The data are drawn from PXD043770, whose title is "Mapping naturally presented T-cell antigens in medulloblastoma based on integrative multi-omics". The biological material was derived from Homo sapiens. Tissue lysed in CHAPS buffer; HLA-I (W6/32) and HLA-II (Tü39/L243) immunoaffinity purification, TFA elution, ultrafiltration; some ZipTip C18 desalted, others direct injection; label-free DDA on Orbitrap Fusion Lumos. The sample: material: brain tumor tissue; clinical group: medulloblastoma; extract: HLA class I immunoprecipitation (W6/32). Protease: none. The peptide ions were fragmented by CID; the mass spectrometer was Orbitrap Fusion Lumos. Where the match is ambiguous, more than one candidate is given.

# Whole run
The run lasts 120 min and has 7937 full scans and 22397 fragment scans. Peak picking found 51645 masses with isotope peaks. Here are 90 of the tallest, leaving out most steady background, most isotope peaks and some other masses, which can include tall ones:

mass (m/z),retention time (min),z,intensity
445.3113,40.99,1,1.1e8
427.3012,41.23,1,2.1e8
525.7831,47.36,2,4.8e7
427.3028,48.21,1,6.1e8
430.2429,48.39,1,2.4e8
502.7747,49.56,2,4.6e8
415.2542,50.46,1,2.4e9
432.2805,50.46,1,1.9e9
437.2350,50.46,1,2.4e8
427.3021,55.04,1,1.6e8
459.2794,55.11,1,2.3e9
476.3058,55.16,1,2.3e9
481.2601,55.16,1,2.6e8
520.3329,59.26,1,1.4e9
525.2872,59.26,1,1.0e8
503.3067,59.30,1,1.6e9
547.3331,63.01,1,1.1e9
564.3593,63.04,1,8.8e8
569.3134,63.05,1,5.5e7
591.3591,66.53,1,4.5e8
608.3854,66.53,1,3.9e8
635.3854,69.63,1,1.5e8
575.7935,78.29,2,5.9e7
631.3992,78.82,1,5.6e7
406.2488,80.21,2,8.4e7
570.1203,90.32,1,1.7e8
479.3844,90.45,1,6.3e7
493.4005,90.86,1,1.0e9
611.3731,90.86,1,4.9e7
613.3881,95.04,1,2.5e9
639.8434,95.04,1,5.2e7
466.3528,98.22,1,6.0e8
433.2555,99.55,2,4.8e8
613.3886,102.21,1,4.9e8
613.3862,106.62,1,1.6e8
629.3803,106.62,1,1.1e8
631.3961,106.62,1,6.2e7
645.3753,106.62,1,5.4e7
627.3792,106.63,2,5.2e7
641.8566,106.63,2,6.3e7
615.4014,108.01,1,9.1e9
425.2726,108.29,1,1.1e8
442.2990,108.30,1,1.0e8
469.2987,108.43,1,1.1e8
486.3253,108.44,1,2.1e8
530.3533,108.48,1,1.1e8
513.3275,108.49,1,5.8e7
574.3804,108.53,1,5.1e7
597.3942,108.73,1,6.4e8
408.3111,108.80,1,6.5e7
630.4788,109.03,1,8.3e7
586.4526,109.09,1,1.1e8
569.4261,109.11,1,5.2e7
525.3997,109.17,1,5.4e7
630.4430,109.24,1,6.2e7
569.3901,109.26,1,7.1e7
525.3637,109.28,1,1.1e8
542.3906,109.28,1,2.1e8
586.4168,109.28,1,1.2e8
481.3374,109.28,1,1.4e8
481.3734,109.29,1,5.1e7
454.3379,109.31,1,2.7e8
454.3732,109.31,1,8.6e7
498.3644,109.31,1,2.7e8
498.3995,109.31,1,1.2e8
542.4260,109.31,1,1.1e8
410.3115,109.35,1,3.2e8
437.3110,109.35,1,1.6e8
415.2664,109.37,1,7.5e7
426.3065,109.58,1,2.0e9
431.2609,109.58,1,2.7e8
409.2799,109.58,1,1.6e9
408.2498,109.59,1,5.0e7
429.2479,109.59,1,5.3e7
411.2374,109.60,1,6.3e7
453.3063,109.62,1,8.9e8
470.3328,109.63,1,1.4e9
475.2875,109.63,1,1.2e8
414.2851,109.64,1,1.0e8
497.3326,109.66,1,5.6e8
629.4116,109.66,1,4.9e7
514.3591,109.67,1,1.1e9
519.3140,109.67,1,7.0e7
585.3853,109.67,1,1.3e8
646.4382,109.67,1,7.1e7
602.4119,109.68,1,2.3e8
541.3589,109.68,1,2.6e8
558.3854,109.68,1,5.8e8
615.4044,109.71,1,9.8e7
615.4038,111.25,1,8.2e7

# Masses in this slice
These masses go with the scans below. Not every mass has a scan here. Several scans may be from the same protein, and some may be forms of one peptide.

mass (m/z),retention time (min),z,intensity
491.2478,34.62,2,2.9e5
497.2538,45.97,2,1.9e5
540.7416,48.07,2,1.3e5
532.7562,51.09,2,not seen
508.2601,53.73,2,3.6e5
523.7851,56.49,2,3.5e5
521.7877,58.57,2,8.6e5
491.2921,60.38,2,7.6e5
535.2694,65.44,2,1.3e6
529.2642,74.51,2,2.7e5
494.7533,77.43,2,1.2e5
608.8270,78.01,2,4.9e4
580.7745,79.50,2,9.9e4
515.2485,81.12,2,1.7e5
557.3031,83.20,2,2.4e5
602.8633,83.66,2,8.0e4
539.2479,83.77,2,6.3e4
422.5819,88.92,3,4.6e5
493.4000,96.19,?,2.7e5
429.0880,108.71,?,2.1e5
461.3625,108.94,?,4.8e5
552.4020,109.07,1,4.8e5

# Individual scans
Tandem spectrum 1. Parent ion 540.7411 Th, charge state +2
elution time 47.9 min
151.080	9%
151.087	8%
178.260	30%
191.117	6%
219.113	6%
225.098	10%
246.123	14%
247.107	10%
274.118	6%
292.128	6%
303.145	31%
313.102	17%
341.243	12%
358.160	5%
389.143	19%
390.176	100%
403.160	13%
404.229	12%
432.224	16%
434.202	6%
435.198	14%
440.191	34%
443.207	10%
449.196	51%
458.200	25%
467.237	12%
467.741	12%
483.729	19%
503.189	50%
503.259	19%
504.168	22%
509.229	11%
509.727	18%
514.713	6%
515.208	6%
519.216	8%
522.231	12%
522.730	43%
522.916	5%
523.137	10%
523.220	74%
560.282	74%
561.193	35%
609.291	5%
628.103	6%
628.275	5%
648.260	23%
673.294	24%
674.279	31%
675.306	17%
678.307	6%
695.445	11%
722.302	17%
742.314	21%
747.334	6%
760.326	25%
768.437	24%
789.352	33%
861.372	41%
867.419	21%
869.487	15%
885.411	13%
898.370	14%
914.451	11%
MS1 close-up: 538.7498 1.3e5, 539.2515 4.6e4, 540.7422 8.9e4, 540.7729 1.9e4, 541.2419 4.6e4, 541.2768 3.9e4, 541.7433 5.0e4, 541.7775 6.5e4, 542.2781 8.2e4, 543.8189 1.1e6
Identified fragments: 303.15 -> y2 +HF, 390.18 -> y3 +S, 503.26 -> y4 +L, 560.28 -> y5 +G, 675.31 -> y6 +D, 789.35 -> y7 +N, 292.13 -> b2 +QY, 458.20 -> b8^2, 274.12 -> b2-18, 389.14 -> b3-17, 503.19 -> b4-18, 504.17 -> b4-17, 561.19 -> b5-17, 673.29 -> b6-18, 674.28 -> b6-17, 760.33 -> b7-18, 898.37 -> b8-17, 449.20 -> b8-18^2, 225.10 -> int SH
Top candidate: QYNDGLSHF (near certain)
Source protein: Laminin subunit alpha-4 (LAMA4, Q16363)
Probable co-eluting peptide: FANVEEHSF (2+, m/z 540.24): 219.11 -> b2, 432.22 -> b4, 519.22 -> y4, 648.26 -> y5, 747.33 -> y6, 861.37 -> y7

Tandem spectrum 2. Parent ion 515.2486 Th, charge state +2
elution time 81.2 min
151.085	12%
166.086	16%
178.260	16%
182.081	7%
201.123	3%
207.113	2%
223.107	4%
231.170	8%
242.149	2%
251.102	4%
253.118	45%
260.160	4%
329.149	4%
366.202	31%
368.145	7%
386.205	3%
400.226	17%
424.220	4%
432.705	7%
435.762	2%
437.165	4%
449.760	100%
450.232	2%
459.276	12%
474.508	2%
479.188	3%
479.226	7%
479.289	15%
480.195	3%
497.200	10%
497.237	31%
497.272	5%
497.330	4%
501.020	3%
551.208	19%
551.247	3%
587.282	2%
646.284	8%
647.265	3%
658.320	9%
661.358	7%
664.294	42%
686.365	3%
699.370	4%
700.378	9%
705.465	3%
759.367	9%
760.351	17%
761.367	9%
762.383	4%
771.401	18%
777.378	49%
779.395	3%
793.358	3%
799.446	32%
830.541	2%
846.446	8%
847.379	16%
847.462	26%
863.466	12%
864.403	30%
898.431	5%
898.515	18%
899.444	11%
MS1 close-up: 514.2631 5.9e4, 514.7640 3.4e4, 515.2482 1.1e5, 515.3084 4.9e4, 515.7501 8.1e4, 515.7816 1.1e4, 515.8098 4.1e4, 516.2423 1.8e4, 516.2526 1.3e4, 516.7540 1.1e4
Identified fragments: 166.09 -> y1 +F, 253.12 -> y2 +S, 366.20 -> y3 +L, 479.29 -> y4 +I, 779.40 -> y7 +ADN, 251.10 -> b2 +SY, 437.17 -> b4 +AD, 551.21 -> b5 +N, 664.29 -> b6 +I, 777.38 -> b7 +L, 864.40 -> b8 +S, 646.28 -> b6-18, 647.27 -> b6-17, 759.37 -> b7-18, 760.35 -> b7-17, 847.38 -> b8-17, 223.11 -> a2, 201.12 -> int LS
Top candidate: SYADNILSF (very likely)
Source protein: WD repeat-containing protein 11 (WDR11, Q9BZH6)

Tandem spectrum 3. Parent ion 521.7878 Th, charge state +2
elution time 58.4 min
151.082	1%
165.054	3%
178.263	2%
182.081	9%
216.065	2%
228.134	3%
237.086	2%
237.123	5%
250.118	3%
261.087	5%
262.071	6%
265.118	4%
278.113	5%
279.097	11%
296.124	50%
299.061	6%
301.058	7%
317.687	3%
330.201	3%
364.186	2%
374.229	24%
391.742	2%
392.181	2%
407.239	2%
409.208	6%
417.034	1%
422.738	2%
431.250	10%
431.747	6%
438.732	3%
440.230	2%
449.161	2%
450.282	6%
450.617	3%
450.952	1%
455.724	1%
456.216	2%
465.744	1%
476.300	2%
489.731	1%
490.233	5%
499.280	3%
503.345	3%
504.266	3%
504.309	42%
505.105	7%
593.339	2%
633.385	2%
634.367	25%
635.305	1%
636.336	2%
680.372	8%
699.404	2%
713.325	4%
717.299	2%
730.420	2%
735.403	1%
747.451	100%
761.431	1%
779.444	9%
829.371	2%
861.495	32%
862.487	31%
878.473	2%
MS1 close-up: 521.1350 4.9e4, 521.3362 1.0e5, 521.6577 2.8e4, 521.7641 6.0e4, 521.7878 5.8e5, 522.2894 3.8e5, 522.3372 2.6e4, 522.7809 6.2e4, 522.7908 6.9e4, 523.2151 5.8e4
Identified fragments: 182.08 -> y1 +Y, 296.12 -> y2 +N, 409.21 -> y3 +I, 636.34 -> y5 +NL, 735.40 -> y6 +V, 407.24 -> b4, 634.37 -> b6 +NL, 317.69 -> b6^2, 747.45 -> b7 +I, 374.23 -> b7^2, 861.50 -> b8 +N, 431.25 -> b8^2, 278.11 -> y2-18, 279.10 -> y2-17, 392.18 -> y3-17, 730.42 -> b7-17, 422.74 -> b8-17^2, 228.13 -> int NL
Top candidate: HAVVNLINY (near certain)
Source protein: Catenin beta-1 (CTNNB1, P35222)
Probable co-eluting peptide: TYVSGTLRF (2+, m/z 522.28): 265.12 -> b2, 364.19 -> b3, 593.34 -> y5, 680.37 -> y6, 779.44 -> y7, 878.47 -> b8

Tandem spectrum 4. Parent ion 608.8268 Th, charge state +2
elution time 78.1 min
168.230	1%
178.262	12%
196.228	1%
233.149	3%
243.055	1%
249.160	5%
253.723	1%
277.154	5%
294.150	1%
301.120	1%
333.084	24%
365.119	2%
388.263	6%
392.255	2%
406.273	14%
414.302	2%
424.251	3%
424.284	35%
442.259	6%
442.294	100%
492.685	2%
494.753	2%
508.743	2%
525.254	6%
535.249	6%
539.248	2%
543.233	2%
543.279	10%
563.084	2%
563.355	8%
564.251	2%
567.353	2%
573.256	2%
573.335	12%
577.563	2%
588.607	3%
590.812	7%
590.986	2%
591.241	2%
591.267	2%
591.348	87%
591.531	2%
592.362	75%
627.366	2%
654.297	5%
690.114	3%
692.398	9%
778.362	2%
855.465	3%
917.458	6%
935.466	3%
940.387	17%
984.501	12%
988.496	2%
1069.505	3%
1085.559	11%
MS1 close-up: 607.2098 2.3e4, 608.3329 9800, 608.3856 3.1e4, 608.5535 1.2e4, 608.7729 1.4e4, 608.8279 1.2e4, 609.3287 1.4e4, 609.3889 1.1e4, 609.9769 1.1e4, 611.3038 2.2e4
Identified fragments: 233.15 -> y2 +TL, 525.25 -> y4 +YE, 654.30 -> y5 +E, 935.47 -> y8 +PAL, 563.36 -> b6, 692.40 -> b7 +E, 855.47 -> b8 +Y, 984.50 -> b9 +E, 1085.56 -> b10 +T, 917.46 -> y8-18, 988.50 -> y9-18
Top candidate: LPAPALEYETL (very likely)
Source protein: Dystonin (DST, Q03001)

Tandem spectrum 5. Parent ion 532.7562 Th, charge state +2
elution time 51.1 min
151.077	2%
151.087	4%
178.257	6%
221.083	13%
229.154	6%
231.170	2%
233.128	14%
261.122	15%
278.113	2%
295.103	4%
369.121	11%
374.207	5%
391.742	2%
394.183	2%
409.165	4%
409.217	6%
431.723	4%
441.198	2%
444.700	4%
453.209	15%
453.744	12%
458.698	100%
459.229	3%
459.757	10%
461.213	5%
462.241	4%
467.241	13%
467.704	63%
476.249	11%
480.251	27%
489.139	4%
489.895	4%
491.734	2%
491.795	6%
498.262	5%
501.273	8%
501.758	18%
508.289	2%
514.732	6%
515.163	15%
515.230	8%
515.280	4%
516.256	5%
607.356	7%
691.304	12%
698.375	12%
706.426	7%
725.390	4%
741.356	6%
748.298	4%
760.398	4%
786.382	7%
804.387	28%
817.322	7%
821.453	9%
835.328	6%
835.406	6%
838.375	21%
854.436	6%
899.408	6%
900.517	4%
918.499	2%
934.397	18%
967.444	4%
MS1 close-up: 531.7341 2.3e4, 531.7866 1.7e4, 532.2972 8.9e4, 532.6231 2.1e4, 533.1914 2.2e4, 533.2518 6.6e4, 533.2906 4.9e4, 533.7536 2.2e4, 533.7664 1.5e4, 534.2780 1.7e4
Identified fragments: 461.21 -> y4, 691.30 -> y6 +TE, 804.39 -> y7 +I, 967.44 -> y8 +Y, 261.12 -> b2 +PY, 374.21 -> b3 +I, 741.36 -> b6 +TEH, 786.38 -> y7-18, 233.13 -> a2
Top candidate: PYITEHTGF (near certain)
Source protein: Integrator complex subunit 9 (INTS9, Q9NV88)

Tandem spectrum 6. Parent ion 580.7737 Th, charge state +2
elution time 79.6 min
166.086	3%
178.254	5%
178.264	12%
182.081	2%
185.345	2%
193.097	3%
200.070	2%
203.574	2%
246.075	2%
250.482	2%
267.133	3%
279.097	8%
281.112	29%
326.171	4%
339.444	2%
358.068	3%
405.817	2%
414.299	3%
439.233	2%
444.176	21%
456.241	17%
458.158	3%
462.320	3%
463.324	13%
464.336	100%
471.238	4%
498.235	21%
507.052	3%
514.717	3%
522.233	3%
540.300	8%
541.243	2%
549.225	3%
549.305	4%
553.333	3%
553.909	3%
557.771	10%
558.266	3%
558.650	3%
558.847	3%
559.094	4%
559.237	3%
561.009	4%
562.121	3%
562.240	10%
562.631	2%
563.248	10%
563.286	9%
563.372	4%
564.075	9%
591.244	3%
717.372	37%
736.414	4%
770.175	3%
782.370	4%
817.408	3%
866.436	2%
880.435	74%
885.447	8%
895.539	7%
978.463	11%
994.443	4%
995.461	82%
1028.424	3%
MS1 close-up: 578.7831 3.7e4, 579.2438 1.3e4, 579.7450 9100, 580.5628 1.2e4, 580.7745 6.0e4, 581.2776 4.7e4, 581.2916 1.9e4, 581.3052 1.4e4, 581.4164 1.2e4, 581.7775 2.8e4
Identified fragments: 166.09 -> y1 +F, 281.11 -> y2 +D, 444.18 -> y3 +Y, 591.24 -> y4 +F, 471.24 -> b4, 717.37 -> b6 +VF, 880.44 -> b7 +Y, 995.46 -> b8 +D, 498.24 -> b8^2, 193.10 -> a2, 279.10 -> int YD
Top candidate: GYLHVFYDF (near certain)
Source protein: Laminin subunit alpha-4 (LAMA4, Q16363)

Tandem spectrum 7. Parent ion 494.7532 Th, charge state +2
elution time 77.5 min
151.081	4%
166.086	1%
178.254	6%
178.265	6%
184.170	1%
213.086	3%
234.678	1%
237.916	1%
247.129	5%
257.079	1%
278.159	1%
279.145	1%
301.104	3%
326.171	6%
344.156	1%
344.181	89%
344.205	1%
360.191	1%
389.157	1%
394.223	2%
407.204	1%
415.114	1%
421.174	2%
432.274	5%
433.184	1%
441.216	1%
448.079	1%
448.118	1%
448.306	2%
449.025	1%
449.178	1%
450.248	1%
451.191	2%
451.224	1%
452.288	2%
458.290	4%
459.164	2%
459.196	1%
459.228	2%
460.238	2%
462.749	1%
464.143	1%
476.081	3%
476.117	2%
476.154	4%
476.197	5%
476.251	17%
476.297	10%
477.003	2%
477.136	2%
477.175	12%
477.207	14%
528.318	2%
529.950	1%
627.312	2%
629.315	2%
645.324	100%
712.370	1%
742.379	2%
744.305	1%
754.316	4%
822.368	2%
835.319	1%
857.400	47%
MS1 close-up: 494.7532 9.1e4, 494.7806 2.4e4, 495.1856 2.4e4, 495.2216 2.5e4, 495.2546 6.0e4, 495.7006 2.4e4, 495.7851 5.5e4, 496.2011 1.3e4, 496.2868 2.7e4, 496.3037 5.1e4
Identified fragments: 247.13 -> y2 +DL, 344.18 -> y3 +P, 629.32 -> y6 +DGL, 360.19 -> b3 +YPV, 645.32 -> b6 +DGL, 742.38 -> b7 +P, 857.40 -> b8 +D, 326.17 -> y3-18, 627.31 -> b6-18, 213.09 -> int PD
Top candidate: YPVDGLPDL (near certain)
Source protein: Catenin beta-1 (CTNNB1, P35222)

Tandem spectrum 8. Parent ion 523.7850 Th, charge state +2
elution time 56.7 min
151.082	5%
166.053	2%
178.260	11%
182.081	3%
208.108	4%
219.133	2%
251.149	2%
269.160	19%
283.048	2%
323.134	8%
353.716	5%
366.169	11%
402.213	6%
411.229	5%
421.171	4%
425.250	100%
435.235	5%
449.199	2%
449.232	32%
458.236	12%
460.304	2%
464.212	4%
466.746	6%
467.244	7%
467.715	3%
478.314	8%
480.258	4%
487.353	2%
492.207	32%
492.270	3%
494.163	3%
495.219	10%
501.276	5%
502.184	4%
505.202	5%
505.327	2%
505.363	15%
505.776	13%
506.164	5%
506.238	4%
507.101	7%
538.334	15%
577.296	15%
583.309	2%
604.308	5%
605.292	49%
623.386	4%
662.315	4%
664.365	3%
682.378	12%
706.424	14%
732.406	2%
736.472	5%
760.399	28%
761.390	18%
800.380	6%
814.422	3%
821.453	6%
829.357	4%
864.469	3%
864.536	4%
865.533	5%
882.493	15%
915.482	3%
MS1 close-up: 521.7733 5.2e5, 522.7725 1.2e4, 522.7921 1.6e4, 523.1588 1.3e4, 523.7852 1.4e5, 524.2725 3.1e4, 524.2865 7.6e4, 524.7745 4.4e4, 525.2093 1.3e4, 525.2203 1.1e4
Identified fragments: 269.16 -> y2 +HL, 425.25 -> y4 +GV, 538.33 -> y5 +I, 706.42 -> y7 +PA, 353.72 -> y7^2, 821.45 -> y8 +D, 411.23 -> y8^2, 458.24 -> b9^2, 251.15 -> y2-18, 208.11 -> b2-18, 323.13 -> b3-18, 421.17 -> b4-17, 492.21 -> b5-17, 604.31 -> b6-18, 605.29 -> b6-17, 662.32 -> b7-17, 760.40 -> b8-18, 761.39 -> b8-17, 449.23 -> b9-18^2
Top candidate: QPDPAIGVHL (near certain)
Source protein: GPI-anchor transamidase (PIGK, Q92643)

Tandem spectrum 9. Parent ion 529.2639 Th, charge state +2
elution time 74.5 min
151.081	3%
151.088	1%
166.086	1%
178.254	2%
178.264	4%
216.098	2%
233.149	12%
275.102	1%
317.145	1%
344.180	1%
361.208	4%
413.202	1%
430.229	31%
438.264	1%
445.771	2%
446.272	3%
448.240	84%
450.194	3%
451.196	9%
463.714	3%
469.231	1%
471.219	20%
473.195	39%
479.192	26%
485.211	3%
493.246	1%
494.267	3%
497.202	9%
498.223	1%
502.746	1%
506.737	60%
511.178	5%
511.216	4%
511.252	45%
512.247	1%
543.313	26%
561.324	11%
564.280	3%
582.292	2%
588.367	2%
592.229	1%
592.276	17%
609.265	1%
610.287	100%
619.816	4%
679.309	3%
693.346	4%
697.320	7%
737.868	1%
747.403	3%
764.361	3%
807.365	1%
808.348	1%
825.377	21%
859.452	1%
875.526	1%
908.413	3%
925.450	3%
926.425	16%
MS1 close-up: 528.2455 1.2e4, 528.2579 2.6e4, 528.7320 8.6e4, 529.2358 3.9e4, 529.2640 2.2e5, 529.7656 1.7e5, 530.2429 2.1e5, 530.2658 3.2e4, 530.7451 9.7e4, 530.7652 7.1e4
Identified fragments: 233.15 -> y2 +TL, 361.21 -> y3 +Q, 448.24 -> y4 +S, 561.32 -> y5 +I, 497.20 -> b4, 610.29 -> b5 +I, 697.32 -> b6 +S, 825.38 -> b7 +Q, 926.43 -> b8 +T, 344.18 -> y3-17, 430.23 -> y4-18, 543.31 -> y5-18, 747.40 -> y7-18, 275.10 -> b2-18, 479.19 -> b4-18, 592.28 -> b5-18, 679.31 -> b6-18, 807.37 -> b7-18, 808.35 -> b7-17, 908.41 -> b8-18, 582.29 -> a5, 216.10 -> int SQ, 317.15 -> int SQT
Top candidate: EYGFISQTL (near certain)
Source protein: Transmembrane and coiled-coil domain protein 3 (TMCC3, Q9ULS5)

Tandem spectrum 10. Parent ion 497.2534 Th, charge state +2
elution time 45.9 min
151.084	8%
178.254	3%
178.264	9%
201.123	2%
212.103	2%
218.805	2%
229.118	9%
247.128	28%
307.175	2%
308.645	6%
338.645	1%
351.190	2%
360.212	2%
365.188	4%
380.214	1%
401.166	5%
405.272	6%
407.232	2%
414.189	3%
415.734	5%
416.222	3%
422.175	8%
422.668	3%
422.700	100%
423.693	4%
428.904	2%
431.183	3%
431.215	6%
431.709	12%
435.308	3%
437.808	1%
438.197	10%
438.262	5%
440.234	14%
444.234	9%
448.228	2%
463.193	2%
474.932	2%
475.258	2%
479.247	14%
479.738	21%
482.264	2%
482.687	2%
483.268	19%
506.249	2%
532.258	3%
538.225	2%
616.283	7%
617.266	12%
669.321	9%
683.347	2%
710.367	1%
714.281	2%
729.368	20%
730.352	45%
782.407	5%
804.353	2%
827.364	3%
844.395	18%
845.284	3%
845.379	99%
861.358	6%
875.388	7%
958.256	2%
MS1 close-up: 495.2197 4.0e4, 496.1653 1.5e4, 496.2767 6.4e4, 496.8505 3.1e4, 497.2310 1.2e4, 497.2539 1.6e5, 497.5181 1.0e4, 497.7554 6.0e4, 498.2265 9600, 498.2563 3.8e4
Identified fragments: 247.13 -> y2 +DL, 360.21 -> y3 +L, 532.26 -> y5 +GD, 669.32 -> y6 +H, 431.71 -> b8^2, 229.12 -> y2-18, 307.18 -> b3-18, 444.23 -> b4-18, 616.28 -> b6-18, 617.27 -> b6-17, 308.65 -> b6-18^2, 729.37 -> b7-18, 730.35 -> b7-17, 365.19 -> b7-18^2, 844.40 -> b8-18, 845.38 -> b8-17, 422.70 -> b8-18^2, 401.17 -> int GDLD
Top candidate: QPVHGDLDL (toss-up); else QPVHGDIDL (toss-up)
Source protein: Dystonin (DST, Q03001) (or a close relative)

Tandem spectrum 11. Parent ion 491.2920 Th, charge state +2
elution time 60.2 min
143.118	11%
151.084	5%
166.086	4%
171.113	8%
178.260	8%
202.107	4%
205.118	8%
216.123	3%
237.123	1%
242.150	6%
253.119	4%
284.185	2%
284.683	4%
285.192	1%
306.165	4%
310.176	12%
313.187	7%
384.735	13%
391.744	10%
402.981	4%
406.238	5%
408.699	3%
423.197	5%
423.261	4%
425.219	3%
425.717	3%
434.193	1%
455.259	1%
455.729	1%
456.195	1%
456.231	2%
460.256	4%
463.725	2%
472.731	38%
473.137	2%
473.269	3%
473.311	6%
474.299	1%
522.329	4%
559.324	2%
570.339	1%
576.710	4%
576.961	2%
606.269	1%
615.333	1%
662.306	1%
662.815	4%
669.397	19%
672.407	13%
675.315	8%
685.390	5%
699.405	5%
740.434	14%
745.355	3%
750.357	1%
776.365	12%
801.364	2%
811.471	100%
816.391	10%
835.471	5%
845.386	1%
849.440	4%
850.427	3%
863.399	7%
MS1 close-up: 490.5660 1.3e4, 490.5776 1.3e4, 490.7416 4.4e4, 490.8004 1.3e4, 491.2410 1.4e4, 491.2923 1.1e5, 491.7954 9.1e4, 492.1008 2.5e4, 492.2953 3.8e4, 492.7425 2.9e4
Identified fragments: 310.18 -> y2 +YK, 423.26 -> y3 +L, 522.33 -> y4 +V, 669.40 -> y5 +F, 740.43 -> y6 +A, 811.47 -> y7 +A, 406.24 -> y7^2, 171.11 -> b2 +AV, 242.15 -> b3 +A, 313.19 -> b4 +A, 460.26 -> b5 +F, 559.32 -> b6 +V, 672.41 -> b7 +L, 835.47 -> b8 +Y, 143.12 -> a2, 285.19 -> a4
Top candidate: AVAAFVLYK (near certain)
Source protein: Coiled-coil domain-containing protein 107 (CCDC107, Q8WV48)

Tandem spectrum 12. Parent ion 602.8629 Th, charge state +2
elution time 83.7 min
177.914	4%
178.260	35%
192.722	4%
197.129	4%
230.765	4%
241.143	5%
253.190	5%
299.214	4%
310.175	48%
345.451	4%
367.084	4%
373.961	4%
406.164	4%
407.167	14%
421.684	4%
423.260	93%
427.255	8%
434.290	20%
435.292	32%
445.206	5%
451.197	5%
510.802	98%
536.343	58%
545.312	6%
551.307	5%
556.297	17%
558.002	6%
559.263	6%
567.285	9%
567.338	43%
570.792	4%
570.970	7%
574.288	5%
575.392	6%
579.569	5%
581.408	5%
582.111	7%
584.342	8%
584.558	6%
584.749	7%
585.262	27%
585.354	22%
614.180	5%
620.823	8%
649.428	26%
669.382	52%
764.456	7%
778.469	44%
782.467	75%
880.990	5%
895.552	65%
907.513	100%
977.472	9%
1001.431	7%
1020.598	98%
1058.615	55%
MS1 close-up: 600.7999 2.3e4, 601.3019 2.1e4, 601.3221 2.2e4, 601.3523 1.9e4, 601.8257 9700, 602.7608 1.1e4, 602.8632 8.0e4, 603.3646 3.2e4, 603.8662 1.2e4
Identified fragments: 310.18 -> y2 +YK, 423.26 -> y3 +L, 536.34 -> y4 +L, 649.43 -> y5 +L, 778.47 -> y6 +E, 907.51 -> y7 +E, 1020.60 -> y8 +I, 510.80 -> y8^2, 567.34 -> y9^2 +L, 427.26 -> b4, 556.30 -> b5 +E, 669.38 -> b6 +L, 782.47 -> b7 +L, 895.55 -> b8 +L, 1058.62 -> b9 +Y, 764.46 -> b7-18
Top candidate: ALIEELLLYK (near certain)
Source protein: Regulation of nuclear pre-mRNA domain-containing protein 2 (RPRD2, Q5VT52)

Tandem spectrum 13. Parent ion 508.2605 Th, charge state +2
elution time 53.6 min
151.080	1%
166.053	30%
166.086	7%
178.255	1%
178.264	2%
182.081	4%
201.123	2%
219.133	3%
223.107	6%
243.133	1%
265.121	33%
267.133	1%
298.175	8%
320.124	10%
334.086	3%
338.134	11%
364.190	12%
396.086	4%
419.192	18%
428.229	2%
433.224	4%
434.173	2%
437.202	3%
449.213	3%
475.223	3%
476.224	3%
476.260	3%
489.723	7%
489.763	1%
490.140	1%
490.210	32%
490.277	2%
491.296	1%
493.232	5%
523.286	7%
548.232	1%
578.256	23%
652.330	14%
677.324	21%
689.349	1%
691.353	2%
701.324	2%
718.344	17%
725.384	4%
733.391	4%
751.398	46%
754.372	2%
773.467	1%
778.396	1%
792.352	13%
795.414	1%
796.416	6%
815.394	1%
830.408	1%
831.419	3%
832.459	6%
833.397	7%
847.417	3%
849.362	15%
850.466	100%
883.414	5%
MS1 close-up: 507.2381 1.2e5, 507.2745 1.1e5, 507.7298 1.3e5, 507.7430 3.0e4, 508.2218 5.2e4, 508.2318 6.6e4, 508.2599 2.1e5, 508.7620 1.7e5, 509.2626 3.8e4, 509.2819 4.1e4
Identified fragments: 166.05 -> y1 +M(ox), 265.12 -> y2 +V, 364.19 -> y3 +V, 493.23 -> y4 +E, 718.34 -> y6 +PQ, 831.42 -> y7 +L, 298.18 -> b3 +SPL, 523.29 -> b5 +PQ, 652.33 -> b6 +E, 751.40 -> b7 +V, 850.47 -> b8 +V, 201.12 -> y2-64, 475.22 -> y4-18, 733.39 -> b7-18, 832.46 -> b8-18, 476.26 -> prec-64^2
Top candidate: SPLPQEVVM(ox) (near certain)
Source protein: Aminopeptidase RNPEPL1 (RNPEPL1, Q9HAU8)
Probable co-eluting peptide: HPDVEVDGF (2+, m/z 507.73): 166.09 -> y1, 223.11 -> y2, 338.13 -> y3, 437.20 -> y4, 449.21 -> b4, 578.26 -> b5, 677.32 -> b6, 792.35 -> b7

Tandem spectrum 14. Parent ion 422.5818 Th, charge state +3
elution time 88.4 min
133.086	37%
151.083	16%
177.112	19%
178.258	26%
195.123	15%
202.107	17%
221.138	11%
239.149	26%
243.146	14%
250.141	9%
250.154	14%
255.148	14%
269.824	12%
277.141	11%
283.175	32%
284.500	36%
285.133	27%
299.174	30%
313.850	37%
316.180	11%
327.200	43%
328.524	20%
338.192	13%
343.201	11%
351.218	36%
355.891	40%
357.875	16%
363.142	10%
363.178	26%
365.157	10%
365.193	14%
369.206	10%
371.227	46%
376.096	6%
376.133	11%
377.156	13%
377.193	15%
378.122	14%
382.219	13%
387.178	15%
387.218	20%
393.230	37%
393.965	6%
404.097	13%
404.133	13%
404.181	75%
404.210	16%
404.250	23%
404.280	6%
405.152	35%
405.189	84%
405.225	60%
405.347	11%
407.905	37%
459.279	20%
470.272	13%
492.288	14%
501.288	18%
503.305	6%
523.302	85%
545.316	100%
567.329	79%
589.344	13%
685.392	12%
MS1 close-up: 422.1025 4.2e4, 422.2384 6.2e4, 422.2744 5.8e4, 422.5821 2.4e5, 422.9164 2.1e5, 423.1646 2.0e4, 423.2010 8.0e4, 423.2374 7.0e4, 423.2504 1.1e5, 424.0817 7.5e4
Identified fragments: nothing assigned
Top candidate: not identified

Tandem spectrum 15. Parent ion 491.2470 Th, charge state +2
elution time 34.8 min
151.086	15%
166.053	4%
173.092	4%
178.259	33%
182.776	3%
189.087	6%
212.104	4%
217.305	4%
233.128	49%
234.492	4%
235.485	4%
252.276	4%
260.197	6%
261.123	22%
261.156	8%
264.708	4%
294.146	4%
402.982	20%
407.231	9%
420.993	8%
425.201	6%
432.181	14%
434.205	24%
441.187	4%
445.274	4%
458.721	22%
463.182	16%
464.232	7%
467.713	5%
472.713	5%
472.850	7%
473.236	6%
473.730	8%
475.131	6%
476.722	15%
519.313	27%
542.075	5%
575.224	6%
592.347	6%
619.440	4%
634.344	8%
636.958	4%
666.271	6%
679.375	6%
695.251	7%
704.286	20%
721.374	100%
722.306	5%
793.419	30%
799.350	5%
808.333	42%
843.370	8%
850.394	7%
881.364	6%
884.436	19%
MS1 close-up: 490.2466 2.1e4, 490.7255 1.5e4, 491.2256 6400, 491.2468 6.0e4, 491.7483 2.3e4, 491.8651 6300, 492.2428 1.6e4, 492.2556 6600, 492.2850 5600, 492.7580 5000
Identified fragments: 260.20 -> y2 +KL, 519.31 -> y5 +STA, 634.34 -> y6 +D, 721.37 -> y7 +S, 884.44 -> y8 +Y, 261.12 -> b2 +PY, 463.18 -> b4 +SD, 722.31 -> b7 +STA, 850.39 -> b8 +K, 434.21 -> y8-17^2, 704.29 -> b7-18, 233.13 -> a2, 173.09 -> int TA, 189.09 -> int ST
Top candidate: PYSDSTAKL (near certain)
Source protein: Prostate tumor-overexpressed gene 1 protein (PTOV1, Q86YD1)

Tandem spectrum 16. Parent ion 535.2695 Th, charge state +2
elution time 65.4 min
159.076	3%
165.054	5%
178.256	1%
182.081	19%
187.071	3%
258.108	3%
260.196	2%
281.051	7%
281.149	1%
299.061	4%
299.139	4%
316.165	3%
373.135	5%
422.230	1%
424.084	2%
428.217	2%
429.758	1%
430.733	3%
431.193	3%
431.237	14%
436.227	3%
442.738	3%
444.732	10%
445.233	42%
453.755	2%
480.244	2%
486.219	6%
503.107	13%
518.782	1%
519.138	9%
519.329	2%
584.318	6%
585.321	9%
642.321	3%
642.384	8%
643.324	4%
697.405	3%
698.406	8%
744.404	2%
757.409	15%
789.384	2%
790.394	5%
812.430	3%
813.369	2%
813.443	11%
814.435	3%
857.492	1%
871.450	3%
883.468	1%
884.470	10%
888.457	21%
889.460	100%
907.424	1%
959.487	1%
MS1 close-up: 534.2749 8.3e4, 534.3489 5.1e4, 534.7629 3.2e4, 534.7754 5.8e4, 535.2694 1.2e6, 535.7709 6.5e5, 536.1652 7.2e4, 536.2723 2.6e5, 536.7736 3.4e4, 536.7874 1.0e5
Identified fragments: 182.08 -> y1 +Y, 281.15 -> y2 +V, 428.22 -> y3 +F, 584.32 -> y4 +R, 697.41 -> y5 +I, 812.43 -> y6 +D, 883.47 -> y7 +A, 187.07 -> b2 +DA, 258.11 -> b3 +A, 373.14 -> b4 +D, 486.22 -> b5 +I, 642.32 -> b6 +R, 789.38 -> b7 +F, 888.46 -> b8 +V, 444.73 -> b8^2, 159.08 -> a2
Top candidate: DAADIRFVY (near certain)
Source protein: Metalloproteinase inhibitor 1 (TIMP1, P01033)

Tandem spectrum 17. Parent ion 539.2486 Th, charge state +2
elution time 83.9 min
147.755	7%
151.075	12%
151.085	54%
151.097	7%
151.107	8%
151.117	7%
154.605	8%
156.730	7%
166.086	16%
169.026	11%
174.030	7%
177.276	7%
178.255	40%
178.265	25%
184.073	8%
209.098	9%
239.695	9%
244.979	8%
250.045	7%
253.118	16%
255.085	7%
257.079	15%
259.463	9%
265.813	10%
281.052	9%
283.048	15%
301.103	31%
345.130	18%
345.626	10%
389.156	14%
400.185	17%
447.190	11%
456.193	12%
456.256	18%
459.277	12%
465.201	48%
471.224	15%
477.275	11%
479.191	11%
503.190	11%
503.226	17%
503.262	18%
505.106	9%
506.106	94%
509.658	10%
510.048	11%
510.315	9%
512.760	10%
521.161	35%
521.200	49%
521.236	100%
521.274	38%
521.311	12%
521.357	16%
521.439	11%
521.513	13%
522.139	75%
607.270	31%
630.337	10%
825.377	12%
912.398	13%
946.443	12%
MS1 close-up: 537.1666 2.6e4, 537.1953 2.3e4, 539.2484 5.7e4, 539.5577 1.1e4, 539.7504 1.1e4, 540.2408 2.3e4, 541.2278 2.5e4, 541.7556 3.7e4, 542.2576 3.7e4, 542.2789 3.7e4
Identified fragments: 166.09 -> y1 +F, 253.12 -> y2 +S, 400.19 -> y3 +F, 471.22 -> y4 +A, 607.27 -> b5, 825.38 -> b7 +AF, 912.40 -> b8 +S
Top candidate: SYLNEAFSF (very likely)
Source protein: Protein SCAI (SCAI, Q8N9R8)

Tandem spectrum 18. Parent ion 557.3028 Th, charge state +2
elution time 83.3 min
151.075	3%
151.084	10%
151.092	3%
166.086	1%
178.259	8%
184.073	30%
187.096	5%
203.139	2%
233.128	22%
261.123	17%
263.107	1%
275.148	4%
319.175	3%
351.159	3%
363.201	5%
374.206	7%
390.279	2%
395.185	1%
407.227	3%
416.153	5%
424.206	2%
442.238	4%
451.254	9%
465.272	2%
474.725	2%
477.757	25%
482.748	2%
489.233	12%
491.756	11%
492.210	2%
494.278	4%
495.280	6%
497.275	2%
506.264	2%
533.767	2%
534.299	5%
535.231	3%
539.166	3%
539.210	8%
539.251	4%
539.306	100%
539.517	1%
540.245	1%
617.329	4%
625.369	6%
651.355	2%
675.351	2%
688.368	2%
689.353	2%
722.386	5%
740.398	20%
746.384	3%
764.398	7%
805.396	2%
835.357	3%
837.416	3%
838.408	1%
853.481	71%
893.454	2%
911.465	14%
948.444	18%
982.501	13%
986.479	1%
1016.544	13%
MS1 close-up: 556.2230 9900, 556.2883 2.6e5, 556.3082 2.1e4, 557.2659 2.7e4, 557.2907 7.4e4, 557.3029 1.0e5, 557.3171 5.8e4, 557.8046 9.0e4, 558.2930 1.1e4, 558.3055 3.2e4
Identified fragments: 203.14 -> y2 +AL, 497.28 -> y4 +FF, 625.37 -> y5 +K, 740.40 -> y6 +D, 853.48 -> y7 +L, 1016.54 -> y8 +Y, 261.12 -> b2 +PY, 374.21 -> b3 +L, 489.23 -> b4 +D, 617.33 -> b5 +K, 764.40 -> b6 +F, 911.47 -> b7 +F, 982.50 -> b8 +A, 491.76 -> b8^2, 722.39 -> y6-18, 746.38 -> b6-18, 893.45 -> b7-18, 482.75 -> b8-18^2, 233.13 -> a2, 494.28 -> int KFFA
Top candidate: PYLDKFFAL (near certain)
Source protein: Dedicator of cytokinesis protein 7 (DOCK7, Q96N67)

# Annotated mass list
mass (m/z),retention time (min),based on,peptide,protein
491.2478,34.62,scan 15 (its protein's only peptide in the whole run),PYSDSTAKL,PTOV1 (rests on one peptide)
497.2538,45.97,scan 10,QPVHGDLDL (I or L uncertain),DST (or a close relative)
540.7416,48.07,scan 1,QYNDGLSHF,LAMA4
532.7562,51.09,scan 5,PYITEHTGF,INTS9
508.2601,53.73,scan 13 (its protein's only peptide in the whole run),SPLPQEVVM(ox),RNPEPL1 (rests on one peptide)
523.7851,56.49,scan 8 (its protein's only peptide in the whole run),QPDPAIGVHL,PIGK (rests on one peptide)
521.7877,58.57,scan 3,HAVVNLINY,CTNNB1
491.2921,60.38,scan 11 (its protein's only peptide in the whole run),AVAAFVLYK,CCDC107 (rests on one peptide)
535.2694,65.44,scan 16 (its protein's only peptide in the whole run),DAADIRFVY,TIMP1 (rests on one peptide)
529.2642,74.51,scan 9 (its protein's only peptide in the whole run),EYGFISQTL,TMCC3 (rests on one peptide)
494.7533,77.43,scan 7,YPVDGLPDL,CTNNB1
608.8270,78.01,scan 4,LPAPALEYETL,DST
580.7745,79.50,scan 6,GYLHVFYDF,LAMA4
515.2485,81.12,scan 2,SYADNILSF,WDR11
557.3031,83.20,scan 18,PYLDKFFAL,DOCK7
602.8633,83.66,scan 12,ALIEELLLYK,RPRD2
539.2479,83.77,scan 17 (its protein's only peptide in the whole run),SYLNEAFSF,SCAI (rests on one peptide)
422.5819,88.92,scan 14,unknown,-
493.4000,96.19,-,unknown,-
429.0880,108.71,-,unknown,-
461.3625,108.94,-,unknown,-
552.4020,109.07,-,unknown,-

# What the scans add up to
- Scans 1 and 6: 2 peptides of Laminin subunit alpha-4 (LAMA4, Q16363). These scans cover residues 1105-1113 and 1306-1314 of its 1823 residues.
- Scans 3 and 7: 2 peptides of Catenin beta-1 (CTNNB1, P35222). These scans cover residues 134-142 and 748-756 of its 781 residues.
- Scans 4 and 10: 2 peptides of Dystonin (DST, Q03001). These scans cover residues 5963-5973 and 6841-6849 of its 7570 residues. 1 of the peptides could also come from a close relative.